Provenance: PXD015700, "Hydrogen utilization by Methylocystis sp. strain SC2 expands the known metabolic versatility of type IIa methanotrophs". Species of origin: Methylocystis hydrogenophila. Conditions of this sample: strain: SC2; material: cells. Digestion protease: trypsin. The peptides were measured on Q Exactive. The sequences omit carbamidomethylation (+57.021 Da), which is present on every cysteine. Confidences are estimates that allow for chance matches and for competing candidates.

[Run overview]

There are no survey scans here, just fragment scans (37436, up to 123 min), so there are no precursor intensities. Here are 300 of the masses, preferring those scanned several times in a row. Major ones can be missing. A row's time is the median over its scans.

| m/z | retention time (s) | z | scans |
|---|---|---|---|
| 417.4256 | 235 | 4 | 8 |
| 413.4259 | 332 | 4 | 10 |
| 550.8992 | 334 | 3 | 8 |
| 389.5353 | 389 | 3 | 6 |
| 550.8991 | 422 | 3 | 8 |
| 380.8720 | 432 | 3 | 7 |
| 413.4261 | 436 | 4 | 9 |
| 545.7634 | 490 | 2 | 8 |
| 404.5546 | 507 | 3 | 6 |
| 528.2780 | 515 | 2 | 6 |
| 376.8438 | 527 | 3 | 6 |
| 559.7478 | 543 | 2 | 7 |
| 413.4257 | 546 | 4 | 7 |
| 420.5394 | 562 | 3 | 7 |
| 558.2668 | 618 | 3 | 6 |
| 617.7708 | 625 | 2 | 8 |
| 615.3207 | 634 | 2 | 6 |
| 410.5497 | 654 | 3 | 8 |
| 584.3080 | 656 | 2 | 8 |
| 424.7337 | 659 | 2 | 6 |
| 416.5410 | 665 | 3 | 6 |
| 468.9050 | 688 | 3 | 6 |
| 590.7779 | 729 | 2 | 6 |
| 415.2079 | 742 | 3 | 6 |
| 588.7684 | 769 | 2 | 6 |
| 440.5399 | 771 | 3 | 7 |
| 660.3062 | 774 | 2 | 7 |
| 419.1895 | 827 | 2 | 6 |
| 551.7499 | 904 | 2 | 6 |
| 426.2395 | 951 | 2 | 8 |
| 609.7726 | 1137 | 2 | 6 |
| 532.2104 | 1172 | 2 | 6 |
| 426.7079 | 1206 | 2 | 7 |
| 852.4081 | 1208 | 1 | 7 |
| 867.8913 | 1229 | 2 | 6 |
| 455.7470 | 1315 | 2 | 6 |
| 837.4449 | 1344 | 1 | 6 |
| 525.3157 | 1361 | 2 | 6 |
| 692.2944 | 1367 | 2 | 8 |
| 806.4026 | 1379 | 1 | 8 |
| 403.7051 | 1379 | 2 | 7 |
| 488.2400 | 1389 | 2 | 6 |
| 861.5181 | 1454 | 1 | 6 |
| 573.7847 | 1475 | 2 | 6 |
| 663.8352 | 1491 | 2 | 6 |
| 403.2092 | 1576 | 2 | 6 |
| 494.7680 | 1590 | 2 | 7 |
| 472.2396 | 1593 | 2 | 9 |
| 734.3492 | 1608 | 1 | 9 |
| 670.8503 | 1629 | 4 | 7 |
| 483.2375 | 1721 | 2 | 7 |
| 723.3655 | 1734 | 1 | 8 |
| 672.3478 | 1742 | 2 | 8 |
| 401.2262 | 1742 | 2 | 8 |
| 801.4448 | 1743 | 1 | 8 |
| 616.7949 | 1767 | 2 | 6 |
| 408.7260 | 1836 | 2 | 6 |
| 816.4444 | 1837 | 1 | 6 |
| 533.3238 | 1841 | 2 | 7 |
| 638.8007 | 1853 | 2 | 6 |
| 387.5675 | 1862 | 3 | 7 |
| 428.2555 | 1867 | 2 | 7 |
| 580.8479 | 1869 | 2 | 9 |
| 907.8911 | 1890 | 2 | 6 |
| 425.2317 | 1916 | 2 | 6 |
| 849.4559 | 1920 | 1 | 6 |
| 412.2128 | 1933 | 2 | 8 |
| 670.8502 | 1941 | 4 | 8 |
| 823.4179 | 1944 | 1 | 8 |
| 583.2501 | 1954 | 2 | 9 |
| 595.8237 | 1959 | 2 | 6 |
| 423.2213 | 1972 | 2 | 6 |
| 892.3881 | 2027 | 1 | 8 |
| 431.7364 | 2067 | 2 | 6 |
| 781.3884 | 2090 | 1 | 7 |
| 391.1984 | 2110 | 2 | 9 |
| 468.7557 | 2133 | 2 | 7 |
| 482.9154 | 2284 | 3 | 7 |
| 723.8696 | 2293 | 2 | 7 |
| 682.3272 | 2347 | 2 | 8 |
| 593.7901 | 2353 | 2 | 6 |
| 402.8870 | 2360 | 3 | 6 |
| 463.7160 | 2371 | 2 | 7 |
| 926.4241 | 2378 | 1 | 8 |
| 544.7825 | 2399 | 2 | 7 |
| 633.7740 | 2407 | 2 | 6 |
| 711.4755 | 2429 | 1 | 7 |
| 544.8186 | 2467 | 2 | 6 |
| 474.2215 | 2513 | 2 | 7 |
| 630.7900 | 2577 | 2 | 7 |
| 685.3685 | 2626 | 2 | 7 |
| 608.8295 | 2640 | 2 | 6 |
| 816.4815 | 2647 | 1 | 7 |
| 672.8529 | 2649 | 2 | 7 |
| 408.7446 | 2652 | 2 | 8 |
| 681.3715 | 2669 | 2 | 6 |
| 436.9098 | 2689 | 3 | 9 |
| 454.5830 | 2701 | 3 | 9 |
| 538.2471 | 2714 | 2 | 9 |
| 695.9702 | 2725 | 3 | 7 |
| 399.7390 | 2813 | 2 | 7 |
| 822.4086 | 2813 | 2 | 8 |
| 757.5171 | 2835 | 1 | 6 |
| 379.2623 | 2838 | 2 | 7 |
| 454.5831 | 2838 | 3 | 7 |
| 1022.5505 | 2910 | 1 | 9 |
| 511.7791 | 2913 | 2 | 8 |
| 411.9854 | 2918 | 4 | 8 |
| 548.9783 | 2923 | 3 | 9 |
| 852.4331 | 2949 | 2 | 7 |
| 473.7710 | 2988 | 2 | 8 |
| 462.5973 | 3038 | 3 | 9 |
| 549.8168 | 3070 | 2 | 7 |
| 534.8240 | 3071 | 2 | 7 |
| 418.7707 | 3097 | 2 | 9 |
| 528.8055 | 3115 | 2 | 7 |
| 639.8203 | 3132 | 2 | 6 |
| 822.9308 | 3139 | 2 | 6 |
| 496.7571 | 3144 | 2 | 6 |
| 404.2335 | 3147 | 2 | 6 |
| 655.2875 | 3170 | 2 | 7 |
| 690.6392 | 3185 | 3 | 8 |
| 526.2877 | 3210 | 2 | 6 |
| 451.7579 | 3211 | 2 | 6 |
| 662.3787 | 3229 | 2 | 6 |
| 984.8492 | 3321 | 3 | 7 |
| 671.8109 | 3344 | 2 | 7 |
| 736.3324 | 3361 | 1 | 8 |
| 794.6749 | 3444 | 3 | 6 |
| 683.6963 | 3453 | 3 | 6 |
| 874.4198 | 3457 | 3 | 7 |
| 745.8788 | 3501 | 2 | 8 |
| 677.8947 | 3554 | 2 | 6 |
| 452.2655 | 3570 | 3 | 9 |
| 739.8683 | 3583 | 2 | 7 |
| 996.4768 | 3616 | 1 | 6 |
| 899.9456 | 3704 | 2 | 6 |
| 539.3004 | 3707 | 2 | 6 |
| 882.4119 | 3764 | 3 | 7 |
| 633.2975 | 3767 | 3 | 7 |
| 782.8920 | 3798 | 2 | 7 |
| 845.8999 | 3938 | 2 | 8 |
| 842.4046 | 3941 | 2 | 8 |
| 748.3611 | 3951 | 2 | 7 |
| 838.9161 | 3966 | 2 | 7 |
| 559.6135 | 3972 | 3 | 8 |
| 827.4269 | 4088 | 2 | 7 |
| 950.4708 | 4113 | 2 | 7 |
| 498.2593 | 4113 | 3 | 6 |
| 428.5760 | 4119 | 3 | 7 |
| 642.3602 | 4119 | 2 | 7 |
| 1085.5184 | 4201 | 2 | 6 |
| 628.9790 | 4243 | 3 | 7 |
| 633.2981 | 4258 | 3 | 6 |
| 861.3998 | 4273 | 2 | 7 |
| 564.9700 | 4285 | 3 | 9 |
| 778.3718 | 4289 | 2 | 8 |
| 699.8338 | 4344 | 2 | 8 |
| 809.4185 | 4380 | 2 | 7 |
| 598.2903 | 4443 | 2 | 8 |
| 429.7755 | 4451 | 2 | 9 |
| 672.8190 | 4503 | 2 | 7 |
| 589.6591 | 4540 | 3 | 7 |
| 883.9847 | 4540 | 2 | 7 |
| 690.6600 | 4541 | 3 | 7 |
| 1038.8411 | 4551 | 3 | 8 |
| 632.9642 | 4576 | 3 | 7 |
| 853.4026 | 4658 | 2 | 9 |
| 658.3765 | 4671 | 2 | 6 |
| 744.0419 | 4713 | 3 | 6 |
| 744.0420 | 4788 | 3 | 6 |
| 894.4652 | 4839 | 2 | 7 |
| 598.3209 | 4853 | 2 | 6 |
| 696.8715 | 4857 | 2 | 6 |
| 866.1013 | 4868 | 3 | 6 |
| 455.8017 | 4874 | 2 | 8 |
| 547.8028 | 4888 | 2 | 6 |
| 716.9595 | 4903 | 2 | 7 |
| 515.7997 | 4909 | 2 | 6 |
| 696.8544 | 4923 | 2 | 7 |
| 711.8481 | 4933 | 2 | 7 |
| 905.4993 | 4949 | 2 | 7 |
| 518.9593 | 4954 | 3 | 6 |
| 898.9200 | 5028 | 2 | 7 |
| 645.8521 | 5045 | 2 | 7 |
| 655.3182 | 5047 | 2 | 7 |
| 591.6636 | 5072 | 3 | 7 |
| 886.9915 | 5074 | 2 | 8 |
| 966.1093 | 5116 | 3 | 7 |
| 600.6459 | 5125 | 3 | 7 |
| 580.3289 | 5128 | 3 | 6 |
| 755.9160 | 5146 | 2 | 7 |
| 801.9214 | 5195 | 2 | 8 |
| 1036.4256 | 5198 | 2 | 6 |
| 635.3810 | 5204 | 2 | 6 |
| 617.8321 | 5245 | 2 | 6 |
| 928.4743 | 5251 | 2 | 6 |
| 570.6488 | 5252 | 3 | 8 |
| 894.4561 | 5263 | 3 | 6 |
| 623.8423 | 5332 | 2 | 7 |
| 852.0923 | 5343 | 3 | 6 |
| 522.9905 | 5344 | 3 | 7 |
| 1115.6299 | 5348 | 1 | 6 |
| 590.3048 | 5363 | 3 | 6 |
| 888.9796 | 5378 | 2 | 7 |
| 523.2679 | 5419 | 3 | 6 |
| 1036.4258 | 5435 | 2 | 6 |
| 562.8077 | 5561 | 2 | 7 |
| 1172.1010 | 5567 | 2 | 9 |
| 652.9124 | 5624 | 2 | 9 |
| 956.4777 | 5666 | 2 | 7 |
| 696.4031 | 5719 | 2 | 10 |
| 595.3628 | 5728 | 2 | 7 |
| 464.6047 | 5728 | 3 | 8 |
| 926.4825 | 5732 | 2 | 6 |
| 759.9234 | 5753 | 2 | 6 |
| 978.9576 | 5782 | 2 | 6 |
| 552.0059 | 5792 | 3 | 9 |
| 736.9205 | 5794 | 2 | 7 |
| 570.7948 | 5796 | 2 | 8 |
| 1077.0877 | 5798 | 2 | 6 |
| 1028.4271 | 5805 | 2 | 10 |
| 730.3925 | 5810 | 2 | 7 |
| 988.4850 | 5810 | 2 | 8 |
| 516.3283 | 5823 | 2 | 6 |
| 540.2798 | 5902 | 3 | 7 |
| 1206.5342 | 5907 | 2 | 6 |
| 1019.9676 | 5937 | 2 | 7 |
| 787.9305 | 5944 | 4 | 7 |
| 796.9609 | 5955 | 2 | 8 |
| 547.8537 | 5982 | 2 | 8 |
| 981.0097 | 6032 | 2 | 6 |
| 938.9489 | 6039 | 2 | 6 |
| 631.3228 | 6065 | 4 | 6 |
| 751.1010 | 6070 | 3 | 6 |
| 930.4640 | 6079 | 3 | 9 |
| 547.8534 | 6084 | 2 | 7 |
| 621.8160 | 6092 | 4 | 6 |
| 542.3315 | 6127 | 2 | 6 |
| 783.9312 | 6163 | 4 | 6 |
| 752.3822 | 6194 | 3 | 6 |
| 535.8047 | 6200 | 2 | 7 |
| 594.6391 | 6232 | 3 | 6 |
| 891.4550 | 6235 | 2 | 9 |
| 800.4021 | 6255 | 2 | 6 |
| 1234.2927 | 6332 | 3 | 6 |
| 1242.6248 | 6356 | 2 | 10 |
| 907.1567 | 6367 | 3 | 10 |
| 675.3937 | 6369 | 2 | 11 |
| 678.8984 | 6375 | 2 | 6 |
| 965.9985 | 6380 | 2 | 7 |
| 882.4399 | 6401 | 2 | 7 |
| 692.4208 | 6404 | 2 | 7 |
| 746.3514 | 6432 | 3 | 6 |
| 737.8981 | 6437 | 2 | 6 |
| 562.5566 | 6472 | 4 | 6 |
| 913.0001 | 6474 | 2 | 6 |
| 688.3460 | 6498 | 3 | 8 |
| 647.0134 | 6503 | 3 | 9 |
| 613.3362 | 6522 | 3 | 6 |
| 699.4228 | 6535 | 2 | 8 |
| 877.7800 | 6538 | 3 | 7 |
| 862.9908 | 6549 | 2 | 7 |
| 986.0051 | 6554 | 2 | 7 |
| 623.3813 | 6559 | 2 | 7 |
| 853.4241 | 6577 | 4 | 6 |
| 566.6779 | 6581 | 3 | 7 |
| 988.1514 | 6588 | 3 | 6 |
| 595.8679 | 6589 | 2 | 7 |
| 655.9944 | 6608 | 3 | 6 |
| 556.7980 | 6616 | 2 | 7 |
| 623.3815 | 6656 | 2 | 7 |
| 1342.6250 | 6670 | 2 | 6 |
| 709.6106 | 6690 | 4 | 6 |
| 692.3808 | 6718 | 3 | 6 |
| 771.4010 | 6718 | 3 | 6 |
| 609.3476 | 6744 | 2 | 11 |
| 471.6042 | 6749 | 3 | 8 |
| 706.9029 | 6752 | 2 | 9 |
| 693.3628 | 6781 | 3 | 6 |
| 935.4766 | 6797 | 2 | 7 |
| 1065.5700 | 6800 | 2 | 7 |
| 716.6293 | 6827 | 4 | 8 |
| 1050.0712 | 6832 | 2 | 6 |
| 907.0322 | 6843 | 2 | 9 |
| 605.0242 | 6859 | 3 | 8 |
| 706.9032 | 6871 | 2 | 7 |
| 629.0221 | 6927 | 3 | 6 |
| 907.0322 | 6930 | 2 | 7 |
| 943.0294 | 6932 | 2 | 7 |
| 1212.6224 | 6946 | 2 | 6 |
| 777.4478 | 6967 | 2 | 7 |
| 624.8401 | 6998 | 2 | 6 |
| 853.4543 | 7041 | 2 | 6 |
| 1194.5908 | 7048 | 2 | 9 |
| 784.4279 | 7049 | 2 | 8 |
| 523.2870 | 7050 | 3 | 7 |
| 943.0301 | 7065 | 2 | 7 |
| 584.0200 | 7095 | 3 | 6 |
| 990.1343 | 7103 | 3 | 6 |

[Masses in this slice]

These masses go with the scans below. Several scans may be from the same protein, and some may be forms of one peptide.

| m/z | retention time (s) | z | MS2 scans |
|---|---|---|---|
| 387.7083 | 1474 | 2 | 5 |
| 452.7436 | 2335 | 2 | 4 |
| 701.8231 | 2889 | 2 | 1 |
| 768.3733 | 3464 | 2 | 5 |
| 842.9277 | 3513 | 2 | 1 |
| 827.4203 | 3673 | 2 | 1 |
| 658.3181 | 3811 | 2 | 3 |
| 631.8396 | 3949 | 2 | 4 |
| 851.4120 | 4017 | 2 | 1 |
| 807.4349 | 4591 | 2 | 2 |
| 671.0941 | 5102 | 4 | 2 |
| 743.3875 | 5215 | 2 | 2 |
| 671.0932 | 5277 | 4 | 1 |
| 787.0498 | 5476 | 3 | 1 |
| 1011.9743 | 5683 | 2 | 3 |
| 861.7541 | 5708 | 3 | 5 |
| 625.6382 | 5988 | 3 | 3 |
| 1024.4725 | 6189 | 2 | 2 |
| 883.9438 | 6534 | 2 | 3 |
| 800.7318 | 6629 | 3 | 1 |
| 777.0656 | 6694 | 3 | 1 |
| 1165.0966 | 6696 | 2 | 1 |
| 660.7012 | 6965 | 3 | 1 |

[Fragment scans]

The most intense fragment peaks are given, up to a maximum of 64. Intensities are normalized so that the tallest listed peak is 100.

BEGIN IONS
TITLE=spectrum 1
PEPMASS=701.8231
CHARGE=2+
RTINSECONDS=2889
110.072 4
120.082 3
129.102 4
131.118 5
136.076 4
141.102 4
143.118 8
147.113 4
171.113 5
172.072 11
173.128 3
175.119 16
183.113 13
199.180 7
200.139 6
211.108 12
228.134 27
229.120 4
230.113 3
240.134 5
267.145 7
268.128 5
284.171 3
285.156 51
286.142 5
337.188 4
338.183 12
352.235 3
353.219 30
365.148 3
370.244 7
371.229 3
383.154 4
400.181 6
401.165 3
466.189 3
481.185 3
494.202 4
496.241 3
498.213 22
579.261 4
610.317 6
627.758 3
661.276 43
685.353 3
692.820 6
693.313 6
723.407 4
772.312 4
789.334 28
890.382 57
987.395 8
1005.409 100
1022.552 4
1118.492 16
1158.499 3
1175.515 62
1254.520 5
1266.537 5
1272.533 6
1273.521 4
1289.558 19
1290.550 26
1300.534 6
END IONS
Peptide call: INGLDTQYCYR
ID confidence: confident, 99%
Marked peaks: 175.119 y1 | 338.183 y2 | 498.213 y3 | 661.276 y4 | 789.334 y5 | 890.382 y6 | 1005.409 y7 | 1118.492 y8 | 1175.515 y9 | 1289.558 y10 | 228.134 b2 | 285.156 b3 | 481.185 y3-NH3 | 772.312 y5-NH3 | 987.395 y7-H2O | 494.202 y7-H2O^2+ | 579.261 y9-H2O^2+ | 1272.533 y10-NH3 | 211.108 b2-NH3 | 267.145 b3-H2O | 268.128 b3-NH3 | 496.241 b5-NH3 | 200.139 a2 | 692.820 precursor-H2O^2+ | 693.313 precursor-NH3^2+ | 143.118 internal GL-CO | 171.113 internal GL | 172.072 internal NG | 229.120 internal LD | 230.113 internal TQ | 286.142 internal GLD | 400.181 internal NGLD | 136.076 immonium Y | 1290.550 y10 M+1

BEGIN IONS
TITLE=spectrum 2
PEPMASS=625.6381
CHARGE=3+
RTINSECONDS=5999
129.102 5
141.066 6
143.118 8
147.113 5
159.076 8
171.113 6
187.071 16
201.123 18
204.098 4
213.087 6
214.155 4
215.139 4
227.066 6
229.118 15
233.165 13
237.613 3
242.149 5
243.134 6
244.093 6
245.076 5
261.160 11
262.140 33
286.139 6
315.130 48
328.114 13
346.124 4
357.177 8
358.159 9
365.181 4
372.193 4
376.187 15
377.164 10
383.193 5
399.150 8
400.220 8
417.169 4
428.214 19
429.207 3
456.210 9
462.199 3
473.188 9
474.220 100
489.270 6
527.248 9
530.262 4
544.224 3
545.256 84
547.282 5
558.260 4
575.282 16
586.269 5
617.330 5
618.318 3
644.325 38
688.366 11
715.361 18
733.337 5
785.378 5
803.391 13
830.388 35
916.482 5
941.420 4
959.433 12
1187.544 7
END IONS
Peptide call: ADQIFLDLEDAVAPDDK
ID confidence: confident, 99%
Marked peaks: 147.113 y1 | 262.140 y2 | 377.164 y3 | 474.220 y4 | 237.613 y4^2+ | 545.256 y5 | 644.325 y6 | 715.361 y7 | 830.388 y8 | 959.433 y9 | 1187.544 y11 | 187.071 b2 | 315.130 b3 | 428.214 b4 | 575.282 b5 | 688.366 b6 | 803.391 b7 | 916.482 b8 | 129.102 y1-H2O | 456.210 y4-H2O | 527.248 y5-H2O | 941.420 y9-H2O | 558.260 b5-NH3 | 785.378 b7-H2O | 159.076 a2 | 400.220 a4 | 143.118 internal AV-CO | 171.113 internal AV | 201.123 internal LD-CO | 213.087 internal PD | 214.155 internal QI-CO | 215.139 internal LE-CO | 227.066 internal ED-H2O | 229.118 internal LD | 233.165 internal IF-CO | 242.149 internal QI | 243.134 internal LE | 244.093 internal DQ | 245.076 internal ED | 261.160 internal IF | 286.139 internal DAV | 328.114 internal PDD | 357.177 internal DQI | 358.159 internal DLE | 376.187 internal FLD | 383.193 internal VAPD | 399.150 internal APDD | 473.188 internal DLED | 489.270 internal IFLD

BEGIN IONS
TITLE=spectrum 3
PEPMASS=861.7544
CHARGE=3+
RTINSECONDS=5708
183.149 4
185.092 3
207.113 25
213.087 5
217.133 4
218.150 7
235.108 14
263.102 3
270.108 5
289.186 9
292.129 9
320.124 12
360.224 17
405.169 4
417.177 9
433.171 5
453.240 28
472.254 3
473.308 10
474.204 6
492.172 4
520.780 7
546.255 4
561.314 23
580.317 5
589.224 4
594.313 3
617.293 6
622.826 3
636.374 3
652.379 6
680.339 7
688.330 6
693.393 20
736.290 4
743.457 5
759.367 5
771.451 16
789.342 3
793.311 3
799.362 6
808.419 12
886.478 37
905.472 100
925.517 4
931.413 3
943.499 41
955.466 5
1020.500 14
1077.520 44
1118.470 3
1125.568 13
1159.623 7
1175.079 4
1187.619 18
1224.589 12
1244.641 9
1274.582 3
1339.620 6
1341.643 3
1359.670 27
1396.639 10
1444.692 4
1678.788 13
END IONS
Peptide call: AYGLRPIDGPFGDFGDPDGYIAAAK
ID confidence: confident, 99%
Marked peaks: 218.150 y2 | 289.186 y3 | 360.224 y4 | 473.308 y5 | 636.374 y6 | 693.393 y7 | 808.419 y8 | 905.472 y9 | 453.240 y9^2+ | 1020.500 y10 | 1077.520 y11 | 1224.589 y12 | 1339.620 y13 | 1396.639 y14 | 1175.079 y23^2+ | 235.108 b2 | 292.129 b3 | 561.314 b5 | 771.451 b7 | 886.478 b8 | 943.499 b9 | 472.254 b9^2+ | 520.780 b10^2+ | 1187.619 b11 | 594.313 b11^2+ | 1244.641 b12 | 622.826 b12^2+ | 1359.670 b13 | 680.339 b13^2+ | 1678.788 b16 | 207.113 a2 | 743.457 a7 | 1159.623 a11 | 185.092 internal DP-CO | 213.087 internal DP | 263.102 internal DF | 270.108 internal DGP | 320.124 internal FGD | 417.177 internal DGPF | 433.171 internal PDGY | 546.255 internal PDGYI | 617.293 internal PDGYIA

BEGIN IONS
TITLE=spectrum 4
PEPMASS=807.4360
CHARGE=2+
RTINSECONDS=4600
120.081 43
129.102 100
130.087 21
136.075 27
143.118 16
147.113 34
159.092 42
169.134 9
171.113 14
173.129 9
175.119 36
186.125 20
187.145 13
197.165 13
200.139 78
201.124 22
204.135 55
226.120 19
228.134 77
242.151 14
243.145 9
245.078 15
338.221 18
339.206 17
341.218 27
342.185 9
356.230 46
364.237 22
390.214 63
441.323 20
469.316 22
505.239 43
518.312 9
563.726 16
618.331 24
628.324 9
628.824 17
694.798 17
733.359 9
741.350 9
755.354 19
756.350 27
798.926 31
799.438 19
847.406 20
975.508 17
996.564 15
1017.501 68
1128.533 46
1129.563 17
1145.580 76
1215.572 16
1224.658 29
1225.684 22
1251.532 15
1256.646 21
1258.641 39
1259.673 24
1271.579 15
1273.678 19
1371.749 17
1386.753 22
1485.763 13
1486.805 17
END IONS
Peptide call: KNIIQGLNDIDWGK
ID confidence: confident, 99%
Marked peaks: 147.113 y1 | 204.135 y2 | 390.214 y3 | 505.239 y4 | 618.331 y5 | 733.359 y6 | 847.406 y7 | 1017.501 y9 | 1145.580 y10 | 1258.641 y11 | 1371.749 y12 | 1485.763 y13 | 243.145 b2 | 356.230 b3 | 469.316 b4 | 996.564 b9 | 1224.658 b11 | 129.102 y1-H2O | 130.087 y1-NH3 | 186.125 y2-H2O | 1128.533 y10-NH3 | 226.120 b2-NH3 | 338.221 b3-H2O | 339.206 b3-NH3 | 798.926 precursor-NH3^2+ | 143.118 internal GL-CO | 171.113 internal GL | 200.139 internal NI-CO | 228.134 internal NI | 242.151 internal IQ | 341.218 internal NII | 159.092 immonium W

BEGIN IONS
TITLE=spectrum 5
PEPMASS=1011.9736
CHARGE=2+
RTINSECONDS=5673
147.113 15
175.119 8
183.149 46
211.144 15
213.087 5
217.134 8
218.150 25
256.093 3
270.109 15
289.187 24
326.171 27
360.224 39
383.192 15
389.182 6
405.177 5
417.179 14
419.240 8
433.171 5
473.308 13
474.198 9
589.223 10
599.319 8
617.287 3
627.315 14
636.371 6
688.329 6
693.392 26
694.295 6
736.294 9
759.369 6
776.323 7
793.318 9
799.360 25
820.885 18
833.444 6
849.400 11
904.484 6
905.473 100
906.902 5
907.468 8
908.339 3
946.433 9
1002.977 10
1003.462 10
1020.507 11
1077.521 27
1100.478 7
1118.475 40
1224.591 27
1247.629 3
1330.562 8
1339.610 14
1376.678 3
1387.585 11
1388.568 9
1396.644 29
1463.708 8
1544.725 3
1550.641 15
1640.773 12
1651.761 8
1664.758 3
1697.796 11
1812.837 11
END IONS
Against scan 3, this peptide measures about 560.31 Da lighter. Recurring here: scan 3's y6, y7, y9, y10, y11, y12, y13 and y14. Shifted by that mass: that scan's b7 to 211.144 (b2 here), b8 to 326.171 (b3 here), b9 to 383.192 (b4 here), b11 to 627.315 (b6 here), b13 to 799.360 (b8 here).
Peptide call: PIDGPFGDFGDPDGYIAAAK
ID confidence: confident, 99%
Marked peaks: 147.113 y1 | 218.150 y2 | 289.187 y3 | 360.224 y4 | 473.308 y5 | 636.371 y6 | 693.392 y7 | 905.473 y9 | 1020.507 y10 | 1077.521 y11 | 1224.591 y12 | 1339.610 y13 | 1396.644 y14 | 1640.773 y16 | 820.885 y16^2+ | 1697.796 y17 | 849.400 y17^2+ | 906.902 y18^2+ | 211.144 b2 | 326.171 b3 | 383.192 b4 | 627.315 b6 | 799.360 b8 | 946.433 b9 | 1003.462 b10 | 1118.475 b11 | 1330.562 b13 | 1387.585 b14 | 1550.641 b15 | 1100.478 b11-H2O | 183.149 a2 | 599.319 a6 | 1002.977 precursor-H2O^2+ | 213.087 internal DP | 270.109 internal DGP | 417.179 internal DGPF | 433.171 internal PDGY

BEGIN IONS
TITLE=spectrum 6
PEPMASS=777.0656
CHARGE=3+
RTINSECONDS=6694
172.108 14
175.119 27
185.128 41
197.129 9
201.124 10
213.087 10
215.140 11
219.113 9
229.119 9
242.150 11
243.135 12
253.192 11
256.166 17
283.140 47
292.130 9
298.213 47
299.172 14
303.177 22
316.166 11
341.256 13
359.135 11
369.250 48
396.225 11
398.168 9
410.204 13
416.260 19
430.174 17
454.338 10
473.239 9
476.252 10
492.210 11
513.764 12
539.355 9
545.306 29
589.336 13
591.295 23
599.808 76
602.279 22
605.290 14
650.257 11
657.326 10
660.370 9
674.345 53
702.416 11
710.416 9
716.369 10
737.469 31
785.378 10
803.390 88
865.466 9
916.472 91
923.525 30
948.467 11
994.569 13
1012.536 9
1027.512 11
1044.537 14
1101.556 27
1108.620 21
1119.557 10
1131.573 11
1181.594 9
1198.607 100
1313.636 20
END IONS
Peptide call: ALLALGYAGWDPGQLEEEIQR
ID confidence: confident, 99%
Marked peaks: 175.119 y1 | 303.177 y2 | 416.260 y3 | 545.306 y4 | 674.345 y5 | 803.390 y6 | 916.472 y7 | 1044.537 y8 | 1101.556 y9 | 1198.607 y10 | 599.808 y10^2+ | 1313.636 y11 | 657.326 y11^2+ | 185.128 b2 | 298.213 b3 | 369.250 b4 | 539.355 b6 | 702.416 b7 | 1131.573 b11 | 785.378 y6-H2O | 1027.512 y8-NH3 | 513.764 y8-H2O^2+ | 1181.594 y10-NH3 | 591.295 y10-NH3^2+ | 341.256 a4 | 213.087 internal DP | 215.140 internal LE-CO | 242.150 internal QL | 243.135 internal LE | 283.140 internal PGQ | 292.130 internal GYA | 299.172 internal GQL | 359.135 internal GWD | 396.225 internal PGQL | 398.168 internal DPGQ | 430.174 internal AGWD

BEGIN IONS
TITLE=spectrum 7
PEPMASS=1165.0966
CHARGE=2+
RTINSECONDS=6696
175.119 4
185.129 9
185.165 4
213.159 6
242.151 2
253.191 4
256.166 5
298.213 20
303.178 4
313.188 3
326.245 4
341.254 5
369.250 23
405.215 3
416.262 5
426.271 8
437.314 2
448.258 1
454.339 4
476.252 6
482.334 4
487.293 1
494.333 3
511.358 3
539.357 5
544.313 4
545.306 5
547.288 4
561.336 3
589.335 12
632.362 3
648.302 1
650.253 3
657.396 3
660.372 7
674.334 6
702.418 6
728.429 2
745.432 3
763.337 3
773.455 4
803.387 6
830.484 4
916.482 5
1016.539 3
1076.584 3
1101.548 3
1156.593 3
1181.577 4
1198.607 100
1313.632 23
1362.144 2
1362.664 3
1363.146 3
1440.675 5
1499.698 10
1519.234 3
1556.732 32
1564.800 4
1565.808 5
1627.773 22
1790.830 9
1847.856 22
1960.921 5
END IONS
The same neutral mass as scan 6, in a different charge state and at about the same time. The peaks in common include scan 6's y2, y3, y4, y6, y7, y9, y10 and y11.
Peptide call: ALLALGYAGWDPGQLEEEIQR
ID confidence: confident, 99%
Marked peaks: 175.119 y1 | 303.178 y2 | 416.262 y3 | 545.306 y4 | 803.387 y6 | 916.482 y7 | 1101.548 y9 | 1198.607 y10 | 1313.632 y11 | 1556.732 y13 | 1627.773 y14 | 1790.830 y15 | 1847.856 y16 | 185.129 b2 | 298.213 b3 | 369.250 b4 | 482.334 b5 | 539.357 b6 | 702.418 b7 | 773.455 b8 | 830.484 b9 | 1181.577 y10-NH3 | 341.254 a4 | 454.339 a5 | 511.358 a6 | 242.151 internal QL | 405.215 internal ALGY

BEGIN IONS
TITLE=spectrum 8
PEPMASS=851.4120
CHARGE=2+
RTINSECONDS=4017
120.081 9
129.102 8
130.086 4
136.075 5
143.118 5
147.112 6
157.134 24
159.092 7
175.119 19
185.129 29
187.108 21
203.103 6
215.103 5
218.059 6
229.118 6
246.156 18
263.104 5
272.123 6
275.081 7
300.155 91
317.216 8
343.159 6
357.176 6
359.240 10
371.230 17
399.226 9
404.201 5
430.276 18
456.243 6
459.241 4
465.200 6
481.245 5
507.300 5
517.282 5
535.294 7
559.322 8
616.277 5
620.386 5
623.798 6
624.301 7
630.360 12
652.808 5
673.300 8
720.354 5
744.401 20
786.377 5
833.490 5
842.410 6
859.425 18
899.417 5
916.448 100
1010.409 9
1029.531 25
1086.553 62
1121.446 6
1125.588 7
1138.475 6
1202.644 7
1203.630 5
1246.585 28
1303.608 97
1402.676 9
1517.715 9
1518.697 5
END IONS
Peptide call: ALDVGCGLGDNAEALAR
ID confidence: confident, 99%
Marked peaks: 175.119 y1 | 246.156 y2 | 359.240 y3 | 430.276 y4 | 559.322 y5 | 630.360 y6 | 744.401 y7 | 859.425 y8 | 916.448 y9 | 1029.531 y10 | 1086.553 y11 | 1246.585 y12 | 623.798 y12^2+ | 1303.608 y13 | 1402.676 y14 | 1517.715 y15 | 185.129 b2 | 300.155 b3 | 399.226 b4 | 456.243 b5 | 616.277 b6 | 673.300 b7 | 786.377 b8 | 899.417 y9-NH3 | 157.134 a2 | 371.230 a4 | 842.410 precursor-H2O^2+ | 187.108 internal DV-CO | 215.103 internal DV | 218.059 internal GC | 229.118 internal LD | 272.123 internal DVG | 275.081 internal GCG | 343.159 internal GLGD | 624.301 y12^2+ M+1

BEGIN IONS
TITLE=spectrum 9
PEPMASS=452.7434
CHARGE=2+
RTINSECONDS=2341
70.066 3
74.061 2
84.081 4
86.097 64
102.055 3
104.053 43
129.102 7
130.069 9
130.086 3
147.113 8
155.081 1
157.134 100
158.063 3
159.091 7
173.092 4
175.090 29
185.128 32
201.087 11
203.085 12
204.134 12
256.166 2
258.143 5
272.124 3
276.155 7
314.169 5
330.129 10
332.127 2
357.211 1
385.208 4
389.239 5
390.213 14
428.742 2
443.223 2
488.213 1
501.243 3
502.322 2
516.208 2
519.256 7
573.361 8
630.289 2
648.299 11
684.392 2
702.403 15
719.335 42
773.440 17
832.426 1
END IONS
Peptide call: MAEALIEK
ID confidence: confident, 99%
Marked peaks: 147.113 y1 | 276.155 y2 | 389.239 y3 | 502.322 y4 | 573.361 y5 | 702.403 y6 | 773.440 y7 | 203.085 b2 | 332.127 b3 | 129.102 y1-H2O | 130.086 y1-NH3 | 258.143 y2-H2O | 684.392 y6-H2O | 175.090 a2 | 157.134 internal AL-CO | 173.092 internal AE-CO | 185.128 internal AL | 201.087 internal AE | 272.124 internal AEA | 314.169 internal EAL | 385.208 internal AEAL | 84.081 immonium K-NH3 | 86.097 immonium L/I | 102.055 immonium E | 104.053 immonium M

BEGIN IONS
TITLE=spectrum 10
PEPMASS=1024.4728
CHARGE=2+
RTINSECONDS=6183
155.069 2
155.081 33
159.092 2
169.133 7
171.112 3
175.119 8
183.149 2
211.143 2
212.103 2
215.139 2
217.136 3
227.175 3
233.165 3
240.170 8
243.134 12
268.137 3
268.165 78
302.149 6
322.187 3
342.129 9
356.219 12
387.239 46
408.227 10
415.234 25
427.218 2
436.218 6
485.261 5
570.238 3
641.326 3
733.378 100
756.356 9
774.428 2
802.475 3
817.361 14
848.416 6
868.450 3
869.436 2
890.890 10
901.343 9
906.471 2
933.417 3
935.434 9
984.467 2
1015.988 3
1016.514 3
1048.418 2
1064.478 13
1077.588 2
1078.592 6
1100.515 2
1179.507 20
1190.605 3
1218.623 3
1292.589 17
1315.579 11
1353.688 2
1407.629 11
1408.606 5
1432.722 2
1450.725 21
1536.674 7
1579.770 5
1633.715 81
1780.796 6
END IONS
Peptide call: none found

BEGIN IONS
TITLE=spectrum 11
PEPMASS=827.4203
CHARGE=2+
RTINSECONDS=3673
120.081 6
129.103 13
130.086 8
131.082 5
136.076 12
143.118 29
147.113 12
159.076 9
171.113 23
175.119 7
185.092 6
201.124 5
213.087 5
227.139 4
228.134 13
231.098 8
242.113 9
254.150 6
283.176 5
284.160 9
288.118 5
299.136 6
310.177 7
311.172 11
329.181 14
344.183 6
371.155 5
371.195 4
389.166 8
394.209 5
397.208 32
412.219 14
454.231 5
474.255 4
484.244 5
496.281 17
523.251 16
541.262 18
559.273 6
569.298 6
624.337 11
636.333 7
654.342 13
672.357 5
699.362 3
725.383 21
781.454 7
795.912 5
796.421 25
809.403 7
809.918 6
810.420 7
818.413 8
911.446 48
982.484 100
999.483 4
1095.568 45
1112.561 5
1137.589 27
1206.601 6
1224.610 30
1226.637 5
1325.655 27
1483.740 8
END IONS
Peptide call: GLGMAEIADATQVSYK
ID confidence: probable, 90%
Marked peaks: 147.113 y1 | 310.177 y2 | 397.208 y3 | 496.281 y4 | 624.337 y5 | 725.383 y6 | 796.421 y7 | 911.446 y8 | 982.484 y9 | 1095.568 y10 | 1224.610 y11 | 171.113 b2 | 228.134 b3 | 129.103 y1-H2O | 130.086 y1-NH3 | 1206.601 y11-H2O | 143.118 a2 | 818.413 precursor-H2O^2+ | 288.118 internal DAT | 311.172 internal TQV-H2O | 329.181 internal TQV | 371.195 internal IADA | 136.076 immonium Y

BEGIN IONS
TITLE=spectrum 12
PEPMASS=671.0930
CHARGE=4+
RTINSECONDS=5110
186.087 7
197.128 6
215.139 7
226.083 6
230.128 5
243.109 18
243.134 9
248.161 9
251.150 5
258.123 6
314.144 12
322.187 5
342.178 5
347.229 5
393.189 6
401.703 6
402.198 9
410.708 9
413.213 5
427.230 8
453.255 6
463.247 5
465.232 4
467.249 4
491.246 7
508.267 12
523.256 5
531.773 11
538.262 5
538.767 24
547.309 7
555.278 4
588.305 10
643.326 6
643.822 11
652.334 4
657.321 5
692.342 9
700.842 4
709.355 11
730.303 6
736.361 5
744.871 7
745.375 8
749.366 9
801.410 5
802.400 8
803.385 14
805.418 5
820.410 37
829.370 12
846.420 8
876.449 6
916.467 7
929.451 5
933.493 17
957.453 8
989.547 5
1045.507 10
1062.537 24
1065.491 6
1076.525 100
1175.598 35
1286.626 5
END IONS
Peptide call: WAIHPSQIELANQVFTPSDAEVTK
ID confidence: confident, 99%
Marked peaks: 248.161 y2 | 347.229 y3 | 547.309 y5 | 749.366 y7 | 846.420 y8 | 258.123 b2 | 508.267 b4 | 692.342 b6 | 820.410 b7 | 410.708 b7^2+ | 933.493 b8 | 467.249 b8^2+ | 1062.537 b9 | 531.773 b9^2+ | 929.451 y9-H2O | 465.232 y9-H2O^2+ | 1076.525 y10-H2O | 538.767 y10-H2O^2+ | 652.334 y12-H2O^2+ | 709.355 y13-H2O^2+ | 801.410 y15-H2O^2+ | 802.400 b7-H2O | 803.385 b7-NH3 | 401.703 b7-H2O^2+ | 402.198 b7-NH3^2+ | 916.467 b8-NH3 | 1045.507 b9-NH3 | 523.256 b9-NH3^2+ | 736.361 b13-NH3^2+ | 230.128 a2 | 186.087 internal AN | 215.139 internal IE-CO | 243.109 internal NQ | 243.134 internal IE | 251.150 internal IH | 314.144 internal ANQ | 322.187 internal AIH | 342.178 internal NQV | 413.213 internal ANQV | 427.230 internal LANQ | 555.278 internal PSQIE

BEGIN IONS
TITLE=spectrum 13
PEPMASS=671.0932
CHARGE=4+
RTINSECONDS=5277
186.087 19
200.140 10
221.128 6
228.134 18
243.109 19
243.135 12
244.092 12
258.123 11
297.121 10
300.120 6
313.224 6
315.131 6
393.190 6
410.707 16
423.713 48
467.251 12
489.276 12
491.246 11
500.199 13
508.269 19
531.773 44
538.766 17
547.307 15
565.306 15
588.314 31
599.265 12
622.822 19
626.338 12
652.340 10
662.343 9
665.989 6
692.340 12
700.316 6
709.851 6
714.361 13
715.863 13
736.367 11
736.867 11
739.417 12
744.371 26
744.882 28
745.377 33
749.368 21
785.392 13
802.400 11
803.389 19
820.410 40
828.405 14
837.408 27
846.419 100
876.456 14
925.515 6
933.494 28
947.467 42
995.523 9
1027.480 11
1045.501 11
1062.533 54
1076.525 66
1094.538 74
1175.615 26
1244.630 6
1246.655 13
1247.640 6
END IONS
Same precursor as scan 12, but 3 min later. The peaks in common include that scan's b7^2+, b8, b8^2+, b9, b9^2+, y5, y7 and y8.
Peptide call: WAIHPSQIELANQVFTPSDAEVTK
ID confidence: confident, 99%
Marked peaks: 547.307 y5 | 749.368 y7 | 846.419 y8 | 423.713 y8^2+ | 947.467 y9 | 1094.538 y10 | 258.123 b2 | 508.269 b4 | 820.410 b7 | 410.707 b7^2+ | 933.494 b8 | 467.251 b8^2+ | 1062.533 b9 | 531.773 b9^2+ | 1175.615 b10 | 588.314 b10^2+ | 1246.655 b11 | 744.882 b13^2+ | 828.405 y8-H2O | 1076.525 y10-H2O | 538.766 y10-H2O^2+ | 709.851 y13-NH3^2+ | 802.400 b7-H2O | 803.389 b7-NH3 | 1045.501 b9-NH3 | 736.367 b13-NH3^2+ | 186.087 internal AN | 200.140 internal QV-CO | 228.134 internal QV | 243.109 internal NQ | 243.135 internal IE | 300.120 internal PSD | 500.199 internal PSDAE | 599.265 internal PSDAEV | 736.867 b13-NH3^2+ M+1 | 745.377 b13^2+ M+1

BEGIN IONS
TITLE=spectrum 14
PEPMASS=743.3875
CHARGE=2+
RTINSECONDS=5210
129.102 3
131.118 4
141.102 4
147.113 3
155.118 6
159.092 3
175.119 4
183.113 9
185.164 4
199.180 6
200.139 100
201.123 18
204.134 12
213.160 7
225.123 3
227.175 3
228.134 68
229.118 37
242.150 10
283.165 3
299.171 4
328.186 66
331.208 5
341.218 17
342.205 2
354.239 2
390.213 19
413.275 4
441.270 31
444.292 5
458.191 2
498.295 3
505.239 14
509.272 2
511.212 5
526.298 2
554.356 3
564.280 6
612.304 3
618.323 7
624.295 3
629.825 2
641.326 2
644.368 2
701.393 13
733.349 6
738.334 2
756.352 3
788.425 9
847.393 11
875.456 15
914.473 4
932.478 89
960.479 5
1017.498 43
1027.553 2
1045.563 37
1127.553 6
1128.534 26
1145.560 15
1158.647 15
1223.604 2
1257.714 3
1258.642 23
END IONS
Relative to scan 4, the neutral mass is about 128.10 Da lighter. Shared peaks include scan 4's y3, y4, y5, y6, y7, y9, y10 and y11. Shifted by that mass: scan 4's b3 to 228.134 (b2 here), b4 to 341.218 (b3 here).
Peptide call: NIIQGLNDIDWGK
ID confidence: confident, 99%
Marked peaks: 147.113 y1 | 204.134 y2 | 390.213 y3 | 505.239 y4 | 618.323 y5 | 733.349 y6 | 847.393 y7 | 960.479 y8 | 1017.498 y9 | 1145.560 y10 | 1258.642 y11 | 629.825 y11^2+ | 228.134 b2 | 341.218 b3 | 526.298 b5 | 129.102 y1-H2O | 1127.553 y10-H2O | 1128.534 y10-NH3 | 564.280 y10-H2O^2+ | 509.272 b5-NH3 | 200.139 a2 | 199.180 internal II-CO | 227.175 internal II | 242.150 internal IQ | 299.171 internal IQG | 458.191 internal NDID | 159.092 immonium W
Apparently also in the isolation window: DIVLIGSSGAELGVR/2 at m/z 743.42, with 175.119 y1 | 229.118 b2 | 328.186 b3 | 331.208 y3 | 441.270 b4 | 444.292 y4 | 554.356 b5 | 644.368 y6 | 701.393 y7 | 788.425 y8 | 875.456 y9 | 932.478 y10 | 1045.563 y11 | 1158.647 y12 | 1257.714 y13

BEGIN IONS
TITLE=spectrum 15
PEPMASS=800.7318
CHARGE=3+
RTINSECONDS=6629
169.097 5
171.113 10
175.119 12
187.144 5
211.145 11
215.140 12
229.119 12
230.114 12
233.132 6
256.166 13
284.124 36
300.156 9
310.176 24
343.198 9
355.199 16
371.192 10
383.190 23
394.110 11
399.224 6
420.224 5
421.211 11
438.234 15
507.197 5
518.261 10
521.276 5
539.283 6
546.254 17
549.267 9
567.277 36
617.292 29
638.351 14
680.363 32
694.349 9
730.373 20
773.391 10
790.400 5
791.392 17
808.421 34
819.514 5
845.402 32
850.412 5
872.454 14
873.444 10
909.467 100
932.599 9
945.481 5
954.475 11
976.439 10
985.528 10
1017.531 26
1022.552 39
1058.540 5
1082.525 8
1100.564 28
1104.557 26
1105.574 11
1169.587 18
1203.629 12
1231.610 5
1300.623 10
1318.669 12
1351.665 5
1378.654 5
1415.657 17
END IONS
Peptide call: VGVPADVYAIDMM[Oxidation]ITQIEQYK
ID confidence: confident, 98%
Marked peaks: 310.176 y2 | 438.234 y3 | 567.277 y4 | 680.363 y5 | 808.421 y6 | 909.467 y7 | 1022.552 y8 | 1169.587 y9 | 1300.623 y10 | 1415.657 y11 | 256.166 b3 | 539.283 b6 | 638.351 b7 | 872.454 b9 | 985.528 b10 | 1100.564 b11 | 1231.610 b12 | 420.224 y3-H2O | 421.211 y3-NH3 | 549.267 y4-H2O | 791.392 y6-NH3 | 1351.665 y11-CH4SO | 521.276 b6-H2O | 169.097 internal PA | 187.144 internal IT-CO | 215.140 internal IT | 229.119 internal ID | 230.114 internal TQ | 284.124 internal PAD | 300.156 internal AID | 343.198 internal ITQ | 371.192 internal QIE | 383.190 internal VPAD | 394.110 internal DMM[Oxidation] | 507.197 internal IDMM[Oxidation] | 546.254 internal PADVY | 617.292 internal PADVYA

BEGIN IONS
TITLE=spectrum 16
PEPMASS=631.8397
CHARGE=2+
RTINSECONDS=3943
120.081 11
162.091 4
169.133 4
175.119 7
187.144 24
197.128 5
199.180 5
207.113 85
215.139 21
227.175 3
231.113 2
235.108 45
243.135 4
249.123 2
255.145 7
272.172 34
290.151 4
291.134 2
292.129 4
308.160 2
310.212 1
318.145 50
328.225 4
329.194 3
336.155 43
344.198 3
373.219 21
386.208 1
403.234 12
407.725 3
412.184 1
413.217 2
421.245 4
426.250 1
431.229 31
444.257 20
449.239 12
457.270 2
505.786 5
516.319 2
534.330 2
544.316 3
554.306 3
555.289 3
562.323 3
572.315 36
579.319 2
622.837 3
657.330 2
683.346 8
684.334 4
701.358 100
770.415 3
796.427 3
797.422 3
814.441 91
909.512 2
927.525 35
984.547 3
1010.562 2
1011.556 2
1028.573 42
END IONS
Peptide call: SFTLIEQATPR
ID confidence: confident, 99%
Marked peaks: 175.119 y1 | 272.172 y2 | 373.219 y3 | 444.257 y4 | 572.315 y5 | 701.358 y6 | 814.441 y7 | 407.725 y7^2+ | 927.525 y8 | 1028.573 y9 | 235.108 b2 | 336.155 b3 | 449.239 b4 | 562.323 b5 | 255.145 y2-NH3 | 426.250 y4-H2O | 554.306 y5-H2O | 555.289 y5-NH3 | 683.346 y6-H2O | 684.334 y6-NH3 | 796.427 y7-H2O | 797.422 y7-NH3 | 909.512 y8-H2O | 1010.562 y9-H2O | 505.786 y9-H2O^2+ | 579.319 y10-H2O^2+ | 318.145 b3-H2O | 431.229 b4-H2O | 544.316 b5-H2O | 207.113 a2 | 308.160 a3 | 421.245 a4 | 534.330 a5 | 622.837 precursor-H2O^2+ | 187.144 internal TL-CO | 197.128 internal TL-H2O | 199.180 internal LI-CO | 215.139 internal TL | 227.175 internal LI | 231.113 internal FT-H2O | 243.135 internal IE | 249.123 internal FT | 310.212 internal TLI-H2O | 328.225 internal TLI | 120.081 immonium F | 1011.556 y9-H2O M+1

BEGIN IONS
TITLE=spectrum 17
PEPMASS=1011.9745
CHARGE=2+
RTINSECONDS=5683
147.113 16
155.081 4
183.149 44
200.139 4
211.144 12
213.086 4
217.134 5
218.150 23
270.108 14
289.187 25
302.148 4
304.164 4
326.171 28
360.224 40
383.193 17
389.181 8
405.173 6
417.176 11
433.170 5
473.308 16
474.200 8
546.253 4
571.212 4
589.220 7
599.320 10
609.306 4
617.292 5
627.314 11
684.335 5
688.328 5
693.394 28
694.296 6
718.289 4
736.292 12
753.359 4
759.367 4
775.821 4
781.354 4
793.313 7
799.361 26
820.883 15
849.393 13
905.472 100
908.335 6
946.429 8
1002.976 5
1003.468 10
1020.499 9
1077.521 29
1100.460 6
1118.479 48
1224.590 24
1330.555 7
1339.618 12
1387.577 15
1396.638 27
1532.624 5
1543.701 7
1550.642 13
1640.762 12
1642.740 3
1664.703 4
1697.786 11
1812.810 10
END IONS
The same precursor as scan 5 and at about the same time. Recurring here: that scan's y11, y12, y13, y14, y16, y16^2+, y17 and y17^2+.
Peptide call: PIDGPFGDFGDPDGYIAAAK
ID confidence: confident, 99%
Marked peaks: 147.113 y1 | 218.150 y2 | 289.187 y3 | 360.224 y4 | 473.308 y5 | 693.394 y7 | 905.472 y9 | 1020.499 y10 | 1077.521 y11 | 1224.590 y12 | 1339.618 y13 | 1396.638 y14 | 1543.701 y15 | 1640.762 y16 | 820.883 y16^2+ | 1697.786 y17 | 849.393 y17^2+ | 1812.810 y18 | 211.144 b2 | 326.171 b3 | 383.193 b4 | 627.314 b6 | 684.335 b7 | 799.361 b8 | 946.429 b9 | 1118.479 b11 | 1330.555 b13 | 1387.577 b14 | 1550.642 b15 | 200.139 y2-H2O | 609.306 b6-H2O | 781.354 b8-H2O | 1100.460 b11-H2O | 1532.624 b15-H2O | 183.149 a2 | 599.320 a6 | 1002.976 precursor-H2O^2+ | 155.081 internal GP | 213.086 internal DP | 270.108 internal DGP | 302.148 internal GPF | 417.176 internal DGPF | 433.170 internal PDGY | 546.253 internal PDGYI | 617.292 internal PDGYIA

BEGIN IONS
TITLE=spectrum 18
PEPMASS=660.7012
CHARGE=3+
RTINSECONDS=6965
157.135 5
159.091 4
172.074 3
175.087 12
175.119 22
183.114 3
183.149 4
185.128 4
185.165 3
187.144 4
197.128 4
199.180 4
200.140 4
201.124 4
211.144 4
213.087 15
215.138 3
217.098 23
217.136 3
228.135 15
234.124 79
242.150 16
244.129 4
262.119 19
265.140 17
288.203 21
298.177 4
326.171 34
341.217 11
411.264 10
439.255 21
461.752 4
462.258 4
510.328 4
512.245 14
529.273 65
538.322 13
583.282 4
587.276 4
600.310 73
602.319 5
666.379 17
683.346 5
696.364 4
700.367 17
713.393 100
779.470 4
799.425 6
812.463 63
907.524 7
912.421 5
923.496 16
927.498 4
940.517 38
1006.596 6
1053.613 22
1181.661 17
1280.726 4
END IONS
Peptide call: NFPDLLVQLQVIAPQER
ID confidence: confident, 99%
Marked peaks: 175.119 y1 | 529.273 y4 | 265.140 y4^2+ | 600.310 y5 | 713.393 y6 | 812.463 y7 | 940.517 y8 | 1053.613 y9 | 1181.661 y10 | 1280.726 y11 | 262.119 b2 | 587.276 b5 | 700.367 b6 | 799.425 b7 | 927.498 b8 | 512.245 y4-NH3 | 583.282 y5-NH3 | 696.364 y6-NH3 | 923.496 y8-NH3 | 461.752 y8-H2O^2+ | 462.258 y8-NH3^2+ | 683.346 b6-NH3 | 234.124 a2 | 157.135 internal IA-CO | 185.128 internal IA | 200.140 internal VQ-CO | 213.087 internal PD | 228.135 internal VQ | 242.150 internal QL | 326.171 internal PDL | 341.217 internal LVQ | 439.255 internal PDLL | 538.322 internal PDLLV | 666.379 internal PDLLVQ

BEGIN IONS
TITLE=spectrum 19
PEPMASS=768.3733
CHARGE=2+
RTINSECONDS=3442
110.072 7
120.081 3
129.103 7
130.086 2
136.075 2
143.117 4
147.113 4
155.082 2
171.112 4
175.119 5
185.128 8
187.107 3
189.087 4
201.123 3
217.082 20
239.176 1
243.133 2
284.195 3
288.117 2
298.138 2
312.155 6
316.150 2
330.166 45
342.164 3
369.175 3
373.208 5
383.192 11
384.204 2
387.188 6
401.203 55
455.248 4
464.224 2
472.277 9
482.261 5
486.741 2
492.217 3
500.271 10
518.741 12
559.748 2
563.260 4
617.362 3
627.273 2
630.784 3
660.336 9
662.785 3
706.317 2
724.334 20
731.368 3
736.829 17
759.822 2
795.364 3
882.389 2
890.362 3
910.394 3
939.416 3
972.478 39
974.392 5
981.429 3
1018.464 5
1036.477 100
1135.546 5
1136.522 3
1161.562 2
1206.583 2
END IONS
Peptide call: SELAVPGSAPGM[Oxidation]FEK
ID confidence: confident, 99%
Marked peaks: 147.113 y1 | 724.334 y6 | 795.364 y7 | 939.416 y9 | 1036.477 y10 | 518.741 y10^2+ | 1135.546 y11 | 1206.583 y12 | 660.336 y13^2+ | 217.082 b2 | 330.166 b3 | 401.203 b4 | 500.271 b5 | 129.103 y1-H2O | 130.086 y1-NH3 | 706.317 y6-H2O | 731.368 y7-CH4SO | 972.478 y10-CH4SO | 1018.464 y10-H2O | 486.741 y10-CH4SO^2+ | 312.155 b3-H2O | 383.192 b4-H2O | 482.261 b5-H2O | 189.087 a2 | 373.208 a4 | 472.277 a5 | 143.117 internal AV-CO | 155.082 internal PG | 171.112 internal AV | 185.128 internal LA | 243.133 internal EL | 284.195 internal LAV | 120.081 immonium F

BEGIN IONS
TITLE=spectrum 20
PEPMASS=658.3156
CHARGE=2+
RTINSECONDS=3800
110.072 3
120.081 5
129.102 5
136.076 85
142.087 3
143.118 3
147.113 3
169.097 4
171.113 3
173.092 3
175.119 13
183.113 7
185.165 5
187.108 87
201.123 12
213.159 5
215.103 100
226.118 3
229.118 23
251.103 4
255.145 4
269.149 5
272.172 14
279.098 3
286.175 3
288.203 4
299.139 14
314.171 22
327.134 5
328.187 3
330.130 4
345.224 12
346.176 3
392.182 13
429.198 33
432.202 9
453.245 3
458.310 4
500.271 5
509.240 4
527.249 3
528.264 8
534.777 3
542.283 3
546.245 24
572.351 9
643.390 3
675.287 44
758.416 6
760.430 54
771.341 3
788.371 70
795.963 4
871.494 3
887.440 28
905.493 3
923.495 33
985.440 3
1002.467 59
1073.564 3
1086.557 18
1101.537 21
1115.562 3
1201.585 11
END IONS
Peptide call: DVVDVLENCPR
ID confidence: confident, 99%
Marked peaks: 175.119 y1 | 272.172 y2 | 432.202 y3 | 546.245 y4 | 675.287 y5 | 788.371 y6 | 887.440 y7 | 1002.467 y8 | 1101.537 y9 | 215.103 b2 | 314.171 b3 | 429.198 b4 | 528.264 b5 | 255.145 y2-NH3 | 771.341 y6-NH3 | 985.440 y8-NH3 | 187.108 a2 | 286.175 a3 | 500.271 a5 | 185.165 internal VL-CO | 213.159 internal VL | 328.187 internal DVL
Apparently also in the isolation window: LDYYTSNIGLR/2 at m/z 657.84, with 229.118 b2 | 288.203 y2 | 345.224 y3 | 392.182 b3 | 458.310 y4 | 572.351 y5 | 760.430 y7 | 923.495 y8 | 1086.557 y9 | 1201.585 y10

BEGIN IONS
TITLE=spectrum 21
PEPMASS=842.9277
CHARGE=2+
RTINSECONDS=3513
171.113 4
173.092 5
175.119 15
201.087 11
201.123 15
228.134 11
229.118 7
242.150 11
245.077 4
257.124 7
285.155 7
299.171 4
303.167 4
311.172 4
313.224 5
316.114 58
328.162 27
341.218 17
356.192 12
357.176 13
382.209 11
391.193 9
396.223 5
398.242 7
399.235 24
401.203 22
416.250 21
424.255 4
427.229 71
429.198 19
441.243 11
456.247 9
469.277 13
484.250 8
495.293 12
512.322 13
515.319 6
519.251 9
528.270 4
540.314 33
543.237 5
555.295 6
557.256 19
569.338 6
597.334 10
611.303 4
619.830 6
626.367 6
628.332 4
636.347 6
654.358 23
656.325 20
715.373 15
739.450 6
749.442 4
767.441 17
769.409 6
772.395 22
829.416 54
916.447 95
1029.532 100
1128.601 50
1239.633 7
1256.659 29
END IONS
Peptide call: AEDIQVLSGGPVQTDR
ID confidence: confident, 99%
Marked peaks: 175.119 y1 | 391.193 y3 | 519.251 y4 | 715.373 y6 | 772.395 y7 | 829.416 y8 | 916.447 y9 | 1029.532 y10 | 1128.601 y11 | 1256.659 y12 | 201.087 b2 | 316.114 b3 | 429.198 b4 | 557.256 b5 | 656.325 b6 | 769.409 b7 | 1239.633 y12-NH3 | 619.830 y12-H2O^2+ | 173.092 a2 | 401.203 a4 | 628.332 a6 | 201.123 internal LS | 228.134 internal QV | 229.118 internal DI | 242.150 internal IQ | 245.077 internal ED | 311.172 internal GGPV | 341.218 internal IQV | 357.176 internal DIQ | 382.209 internal GPVQ | 456.247 internal DIQV

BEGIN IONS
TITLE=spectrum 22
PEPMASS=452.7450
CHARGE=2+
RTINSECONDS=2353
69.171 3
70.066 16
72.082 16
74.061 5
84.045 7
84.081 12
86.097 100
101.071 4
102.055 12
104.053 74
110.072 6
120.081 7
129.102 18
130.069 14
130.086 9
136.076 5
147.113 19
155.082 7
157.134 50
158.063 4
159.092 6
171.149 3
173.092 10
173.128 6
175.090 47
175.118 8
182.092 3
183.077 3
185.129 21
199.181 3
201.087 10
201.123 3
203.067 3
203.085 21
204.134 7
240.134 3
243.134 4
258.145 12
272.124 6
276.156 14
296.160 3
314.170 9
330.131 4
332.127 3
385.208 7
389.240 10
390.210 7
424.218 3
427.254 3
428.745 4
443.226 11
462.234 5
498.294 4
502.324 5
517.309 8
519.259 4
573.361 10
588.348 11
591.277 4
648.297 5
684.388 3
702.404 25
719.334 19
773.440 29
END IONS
Same precursor as scan 9 and at about the same time. Shared peaks include scan 9's b3, y1, y2, y3, y4, y5, y6 and y7.
Peptide call: MAEALIEK
ID confidence: confident, 99%
Marked peaks: 147.113 y1 | 276.156 y2 | 389.240 y3 | 502.324 y4 | 573.361 y5 | 702.404 y6 | 773.440 y7 | 203.085 b2 | 332.127 b3 | 129.102 y1-H2O | 130.086 y1-NH3 | 258.145 y2-H2O | 684.388 y6-H2O | 175.090 a2 | 157.134 internal AL-CO | 173.092 internal AE-CO | 183.077 internal AE-H2O | 185.129 internal AL | 201.087 internal AE | 243.134 internal IE | 272.124 internal AEA | 296.160 internal EAL-H2O | 314.170 internal EAL | 385.208 internal AEAL | 427.254 internal EALI | 84.045 immonium E-H2O | 84.081 immonium K-NH3 | 86.097 immonium L/I | 102.055 immonium E | 104.053 immonium M

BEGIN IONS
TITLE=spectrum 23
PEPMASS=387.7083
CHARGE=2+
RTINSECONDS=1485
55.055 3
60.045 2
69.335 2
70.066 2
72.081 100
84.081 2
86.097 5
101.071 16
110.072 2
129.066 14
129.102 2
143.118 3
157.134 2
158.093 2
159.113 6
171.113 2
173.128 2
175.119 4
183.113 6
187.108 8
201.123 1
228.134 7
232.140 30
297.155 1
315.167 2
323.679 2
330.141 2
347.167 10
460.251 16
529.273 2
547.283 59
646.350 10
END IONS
Peptide call: GAVSLDGR
ID confidence: confident, 99%
Marked peaks: 175.119 y1 | 232.140 y2 | 347.167 y3 | 460.251 y4 | 547.283 y5 | 646.350 y6 | 323.679 y6^2+ | 129.066 b2 | 228.134 b3 | 315.167 b4 | 158.093 y1-NH3 | 330.141 y3-NH3 | 529.273 y5-H2O | 297.155 b4-H2O | 101.071 a2 | 143.118 internal AV-CO | 159.113 internal VS-CO | 171.113 internal AV | 173.128 internal SL-CO | 183.113 internal SL-H2O | 187.108 internal VS | 201.123 internal SL | 60.045 immonium S | 72.081 immonium V | 86.097 immonium L/I

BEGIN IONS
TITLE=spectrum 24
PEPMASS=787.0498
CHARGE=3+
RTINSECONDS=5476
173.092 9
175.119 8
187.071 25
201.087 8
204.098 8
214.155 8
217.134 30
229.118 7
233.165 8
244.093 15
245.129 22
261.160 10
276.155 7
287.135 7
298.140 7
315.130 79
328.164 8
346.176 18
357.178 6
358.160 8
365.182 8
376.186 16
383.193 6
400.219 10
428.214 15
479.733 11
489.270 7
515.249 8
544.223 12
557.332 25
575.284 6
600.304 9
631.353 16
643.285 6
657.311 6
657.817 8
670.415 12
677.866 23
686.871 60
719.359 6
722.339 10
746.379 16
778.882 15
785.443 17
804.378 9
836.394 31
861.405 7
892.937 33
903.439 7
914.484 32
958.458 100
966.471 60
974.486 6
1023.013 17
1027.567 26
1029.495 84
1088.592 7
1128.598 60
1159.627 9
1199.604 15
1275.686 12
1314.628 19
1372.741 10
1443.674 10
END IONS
Against scan 2, this peptide measures about 484.24 Da heavier. Shared peaks include that scan's b2, b3, b4 and b5. Moved by the same mass, divided by the ion's charge: scan 2's y1 to 631.353 (y5 here), y2 to 746.379 (y6 here), y3 to 861.405 (y7 here), y4 to 958.458 (y8 here), y4^2+ to 479.733 (y8^2+ here).
Peptide call: ADQIFLDLEDAVAPDDKEQAR
ID confidence: confident, 99%
Marked peaks: 175.119 y1 | 631.353 y5 | 746.379 y6 | 861.405 y7 | 958.458 y8 | 479.733 y8^2+ | 1029.495 y9 | 515.249 y9^2+ | 1199.604 y11 | 600.304 y11^2+ | 1314.628 y12 | 657.817 y12^2+ | 1443.674 y13 | 722.339 y13^2+ | 778.882 y14^2+ | 836.394 y15^2+ | 892.937 y16^2+ | 966.471 y17^2+ | 1023.013 y18^2+ | 187.071 b2 | 315.130 b3 | 428.214 b4 | 575.284 b5 | 365.182 y6-NH3^2+ | 287.135 a3 | 400.219 a4 | 229.118 internal LD | 233.165 internal IF-CO | 244.093 internal DQ | 261.160 internal IF | 357.178 internal DQI | 358.160 internal DLE | 376.186 internal FLD | 383.193 internal VAPD | 489.270 internal IFLD
Apparently also in the isolation window: AEPFTLEDLPAIEK/2 at m/z 786.91, with 201.087 b2 | 276.155 y2 | 298.140 b3 | 557.332 y5 | 670.415 y6 | 785.443 y7 | 914.484 y8 | 1027.567 y9 | 1275.686 y11 | 1372.741 y12

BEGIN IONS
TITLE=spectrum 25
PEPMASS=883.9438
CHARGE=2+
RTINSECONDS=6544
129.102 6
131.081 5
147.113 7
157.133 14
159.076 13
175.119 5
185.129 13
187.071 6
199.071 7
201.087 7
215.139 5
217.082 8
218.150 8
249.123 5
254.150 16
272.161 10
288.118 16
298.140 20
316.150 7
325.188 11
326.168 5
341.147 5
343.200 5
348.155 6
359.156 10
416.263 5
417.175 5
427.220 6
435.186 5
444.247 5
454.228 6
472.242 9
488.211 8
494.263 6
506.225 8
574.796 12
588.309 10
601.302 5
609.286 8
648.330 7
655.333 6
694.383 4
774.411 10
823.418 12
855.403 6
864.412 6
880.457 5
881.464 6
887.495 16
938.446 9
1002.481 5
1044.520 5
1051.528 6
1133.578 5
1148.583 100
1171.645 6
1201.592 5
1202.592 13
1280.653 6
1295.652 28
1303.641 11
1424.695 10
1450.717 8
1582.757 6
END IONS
Peptide call: no peptide assigned

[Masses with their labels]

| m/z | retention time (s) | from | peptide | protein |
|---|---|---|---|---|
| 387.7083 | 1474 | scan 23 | GAVSLDGR | CoA ester lyase (A0A3G8M6D8) |
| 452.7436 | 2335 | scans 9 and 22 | MAEALIEK | CoA ester lyase (A0A3G8M6D8) |
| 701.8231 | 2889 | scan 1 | INGLDTQYCYR | CoA ester lyase (A0A3G8M6D8) |
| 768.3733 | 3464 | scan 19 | SELAVPGSAPGM[Oxidation]FEK | CoA ester lyase (A0A3G8M6D8) |
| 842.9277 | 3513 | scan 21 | AEDIQVLSGGPVQTDR | UPF0301 protein F7D13_14170 (A0ABX6EL57) |
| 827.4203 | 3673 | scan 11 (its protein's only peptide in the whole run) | GLGMAEIADATQVSYK | DNA-binding response regulator (A0A3G8M4K9) (rests on one peptide) |
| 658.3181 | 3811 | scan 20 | DVVDVLENCPR | CoA ester lyase (A0A3G8M6D8) |
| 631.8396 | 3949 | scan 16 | SFTLIEQATPR | CoA ester lyase (A0A3G8M6D8) |
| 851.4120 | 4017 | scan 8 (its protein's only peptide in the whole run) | ALDVGCGLGDNAEALAR | Class I SAM-dependent methyltransferase (A0A3G8M4Q9) (rests on one peptide) |
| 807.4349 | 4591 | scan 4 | KNIIQGLNDIDWGK | CoA ester lyase (A0A3G8M6D8) |
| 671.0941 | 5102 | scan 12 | WAIHPSQIELANQVFTPSDAEVTK | CoA ester lyase (A0A3G8M6D8) |
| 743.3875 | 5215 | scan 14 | NIIQGLNDIDWGK | CoA ester lyase (A0A3G8M6D8) |
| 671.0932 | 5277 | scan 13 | WAIHPSQIELANQVFTPSDAEVTK | CoA ester lyase (A0A3G8M6D8) |
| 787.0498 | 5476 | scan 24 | ADQIFLDLEDAVAPDDKEQAR | CoA ester lyase (A0A3G8M6D8) |
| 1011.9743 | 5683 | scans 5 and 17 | PIDGPFGDFGDPDGYIAAAK | CoA ester lyase (A0A3G8M6D8) |
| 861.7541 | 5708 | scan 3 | AYGLRPIDGPFGDFGDPDGYIAAAK | CoA ester lyase (A0A3G8M6D8) |
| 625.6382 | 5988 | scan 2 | ADQIFLDLEDAVAPDDK | CoA ester lyase (A0A3G8M6D8) |
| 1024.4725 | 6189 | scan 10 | unknown | - |
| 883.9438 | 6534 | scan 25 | unknown | - |
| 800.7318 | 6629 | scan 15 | VGVPADVYAIDMM[Oxidation]ITQIEQYK | CoA ester lyase (A0A3G8M6D8) |
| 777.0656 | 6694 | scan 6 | ALLALGYAGWDPGQLEEEIQR | UPF0301 protein F7D13_14170 (A0ABX6EL57) |
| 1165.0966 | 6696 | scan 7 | ALLALGYAGWDPGQLEEEIQR | UPF0301 protein F7D13_14170 (A0ABX6EL57) |
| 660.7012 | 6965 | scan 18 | NFPDLLVQLQVIAPQER | UPF0301 protein F7D13_14170 (A0ABX6EL57) |

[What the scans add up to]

- Scans 1, 2, 3, 4, 5, 9, 12, 13, 14, 15, 16, 17, 19, 20, 22, 23 and 24: 14 peptides of CoA ester lyase (EHO51_12185, A0A3G8M6D8, Methylocystis rosea). These scans cover residues 2-12, 16-30, 36-70, 77-98, 107-127, 219-243, 254-277, 294-301 and 310-317 of its 323 residues.
- Scans 6, 7, 18 and 21: 3 peptides of UPF0301 protein F7D13_14170 (F7D13_14170, A0ABX6EL57, Methylocystis rosea). These scans cover residues 72-88, 95-110 and 153-173 of its 216 residues.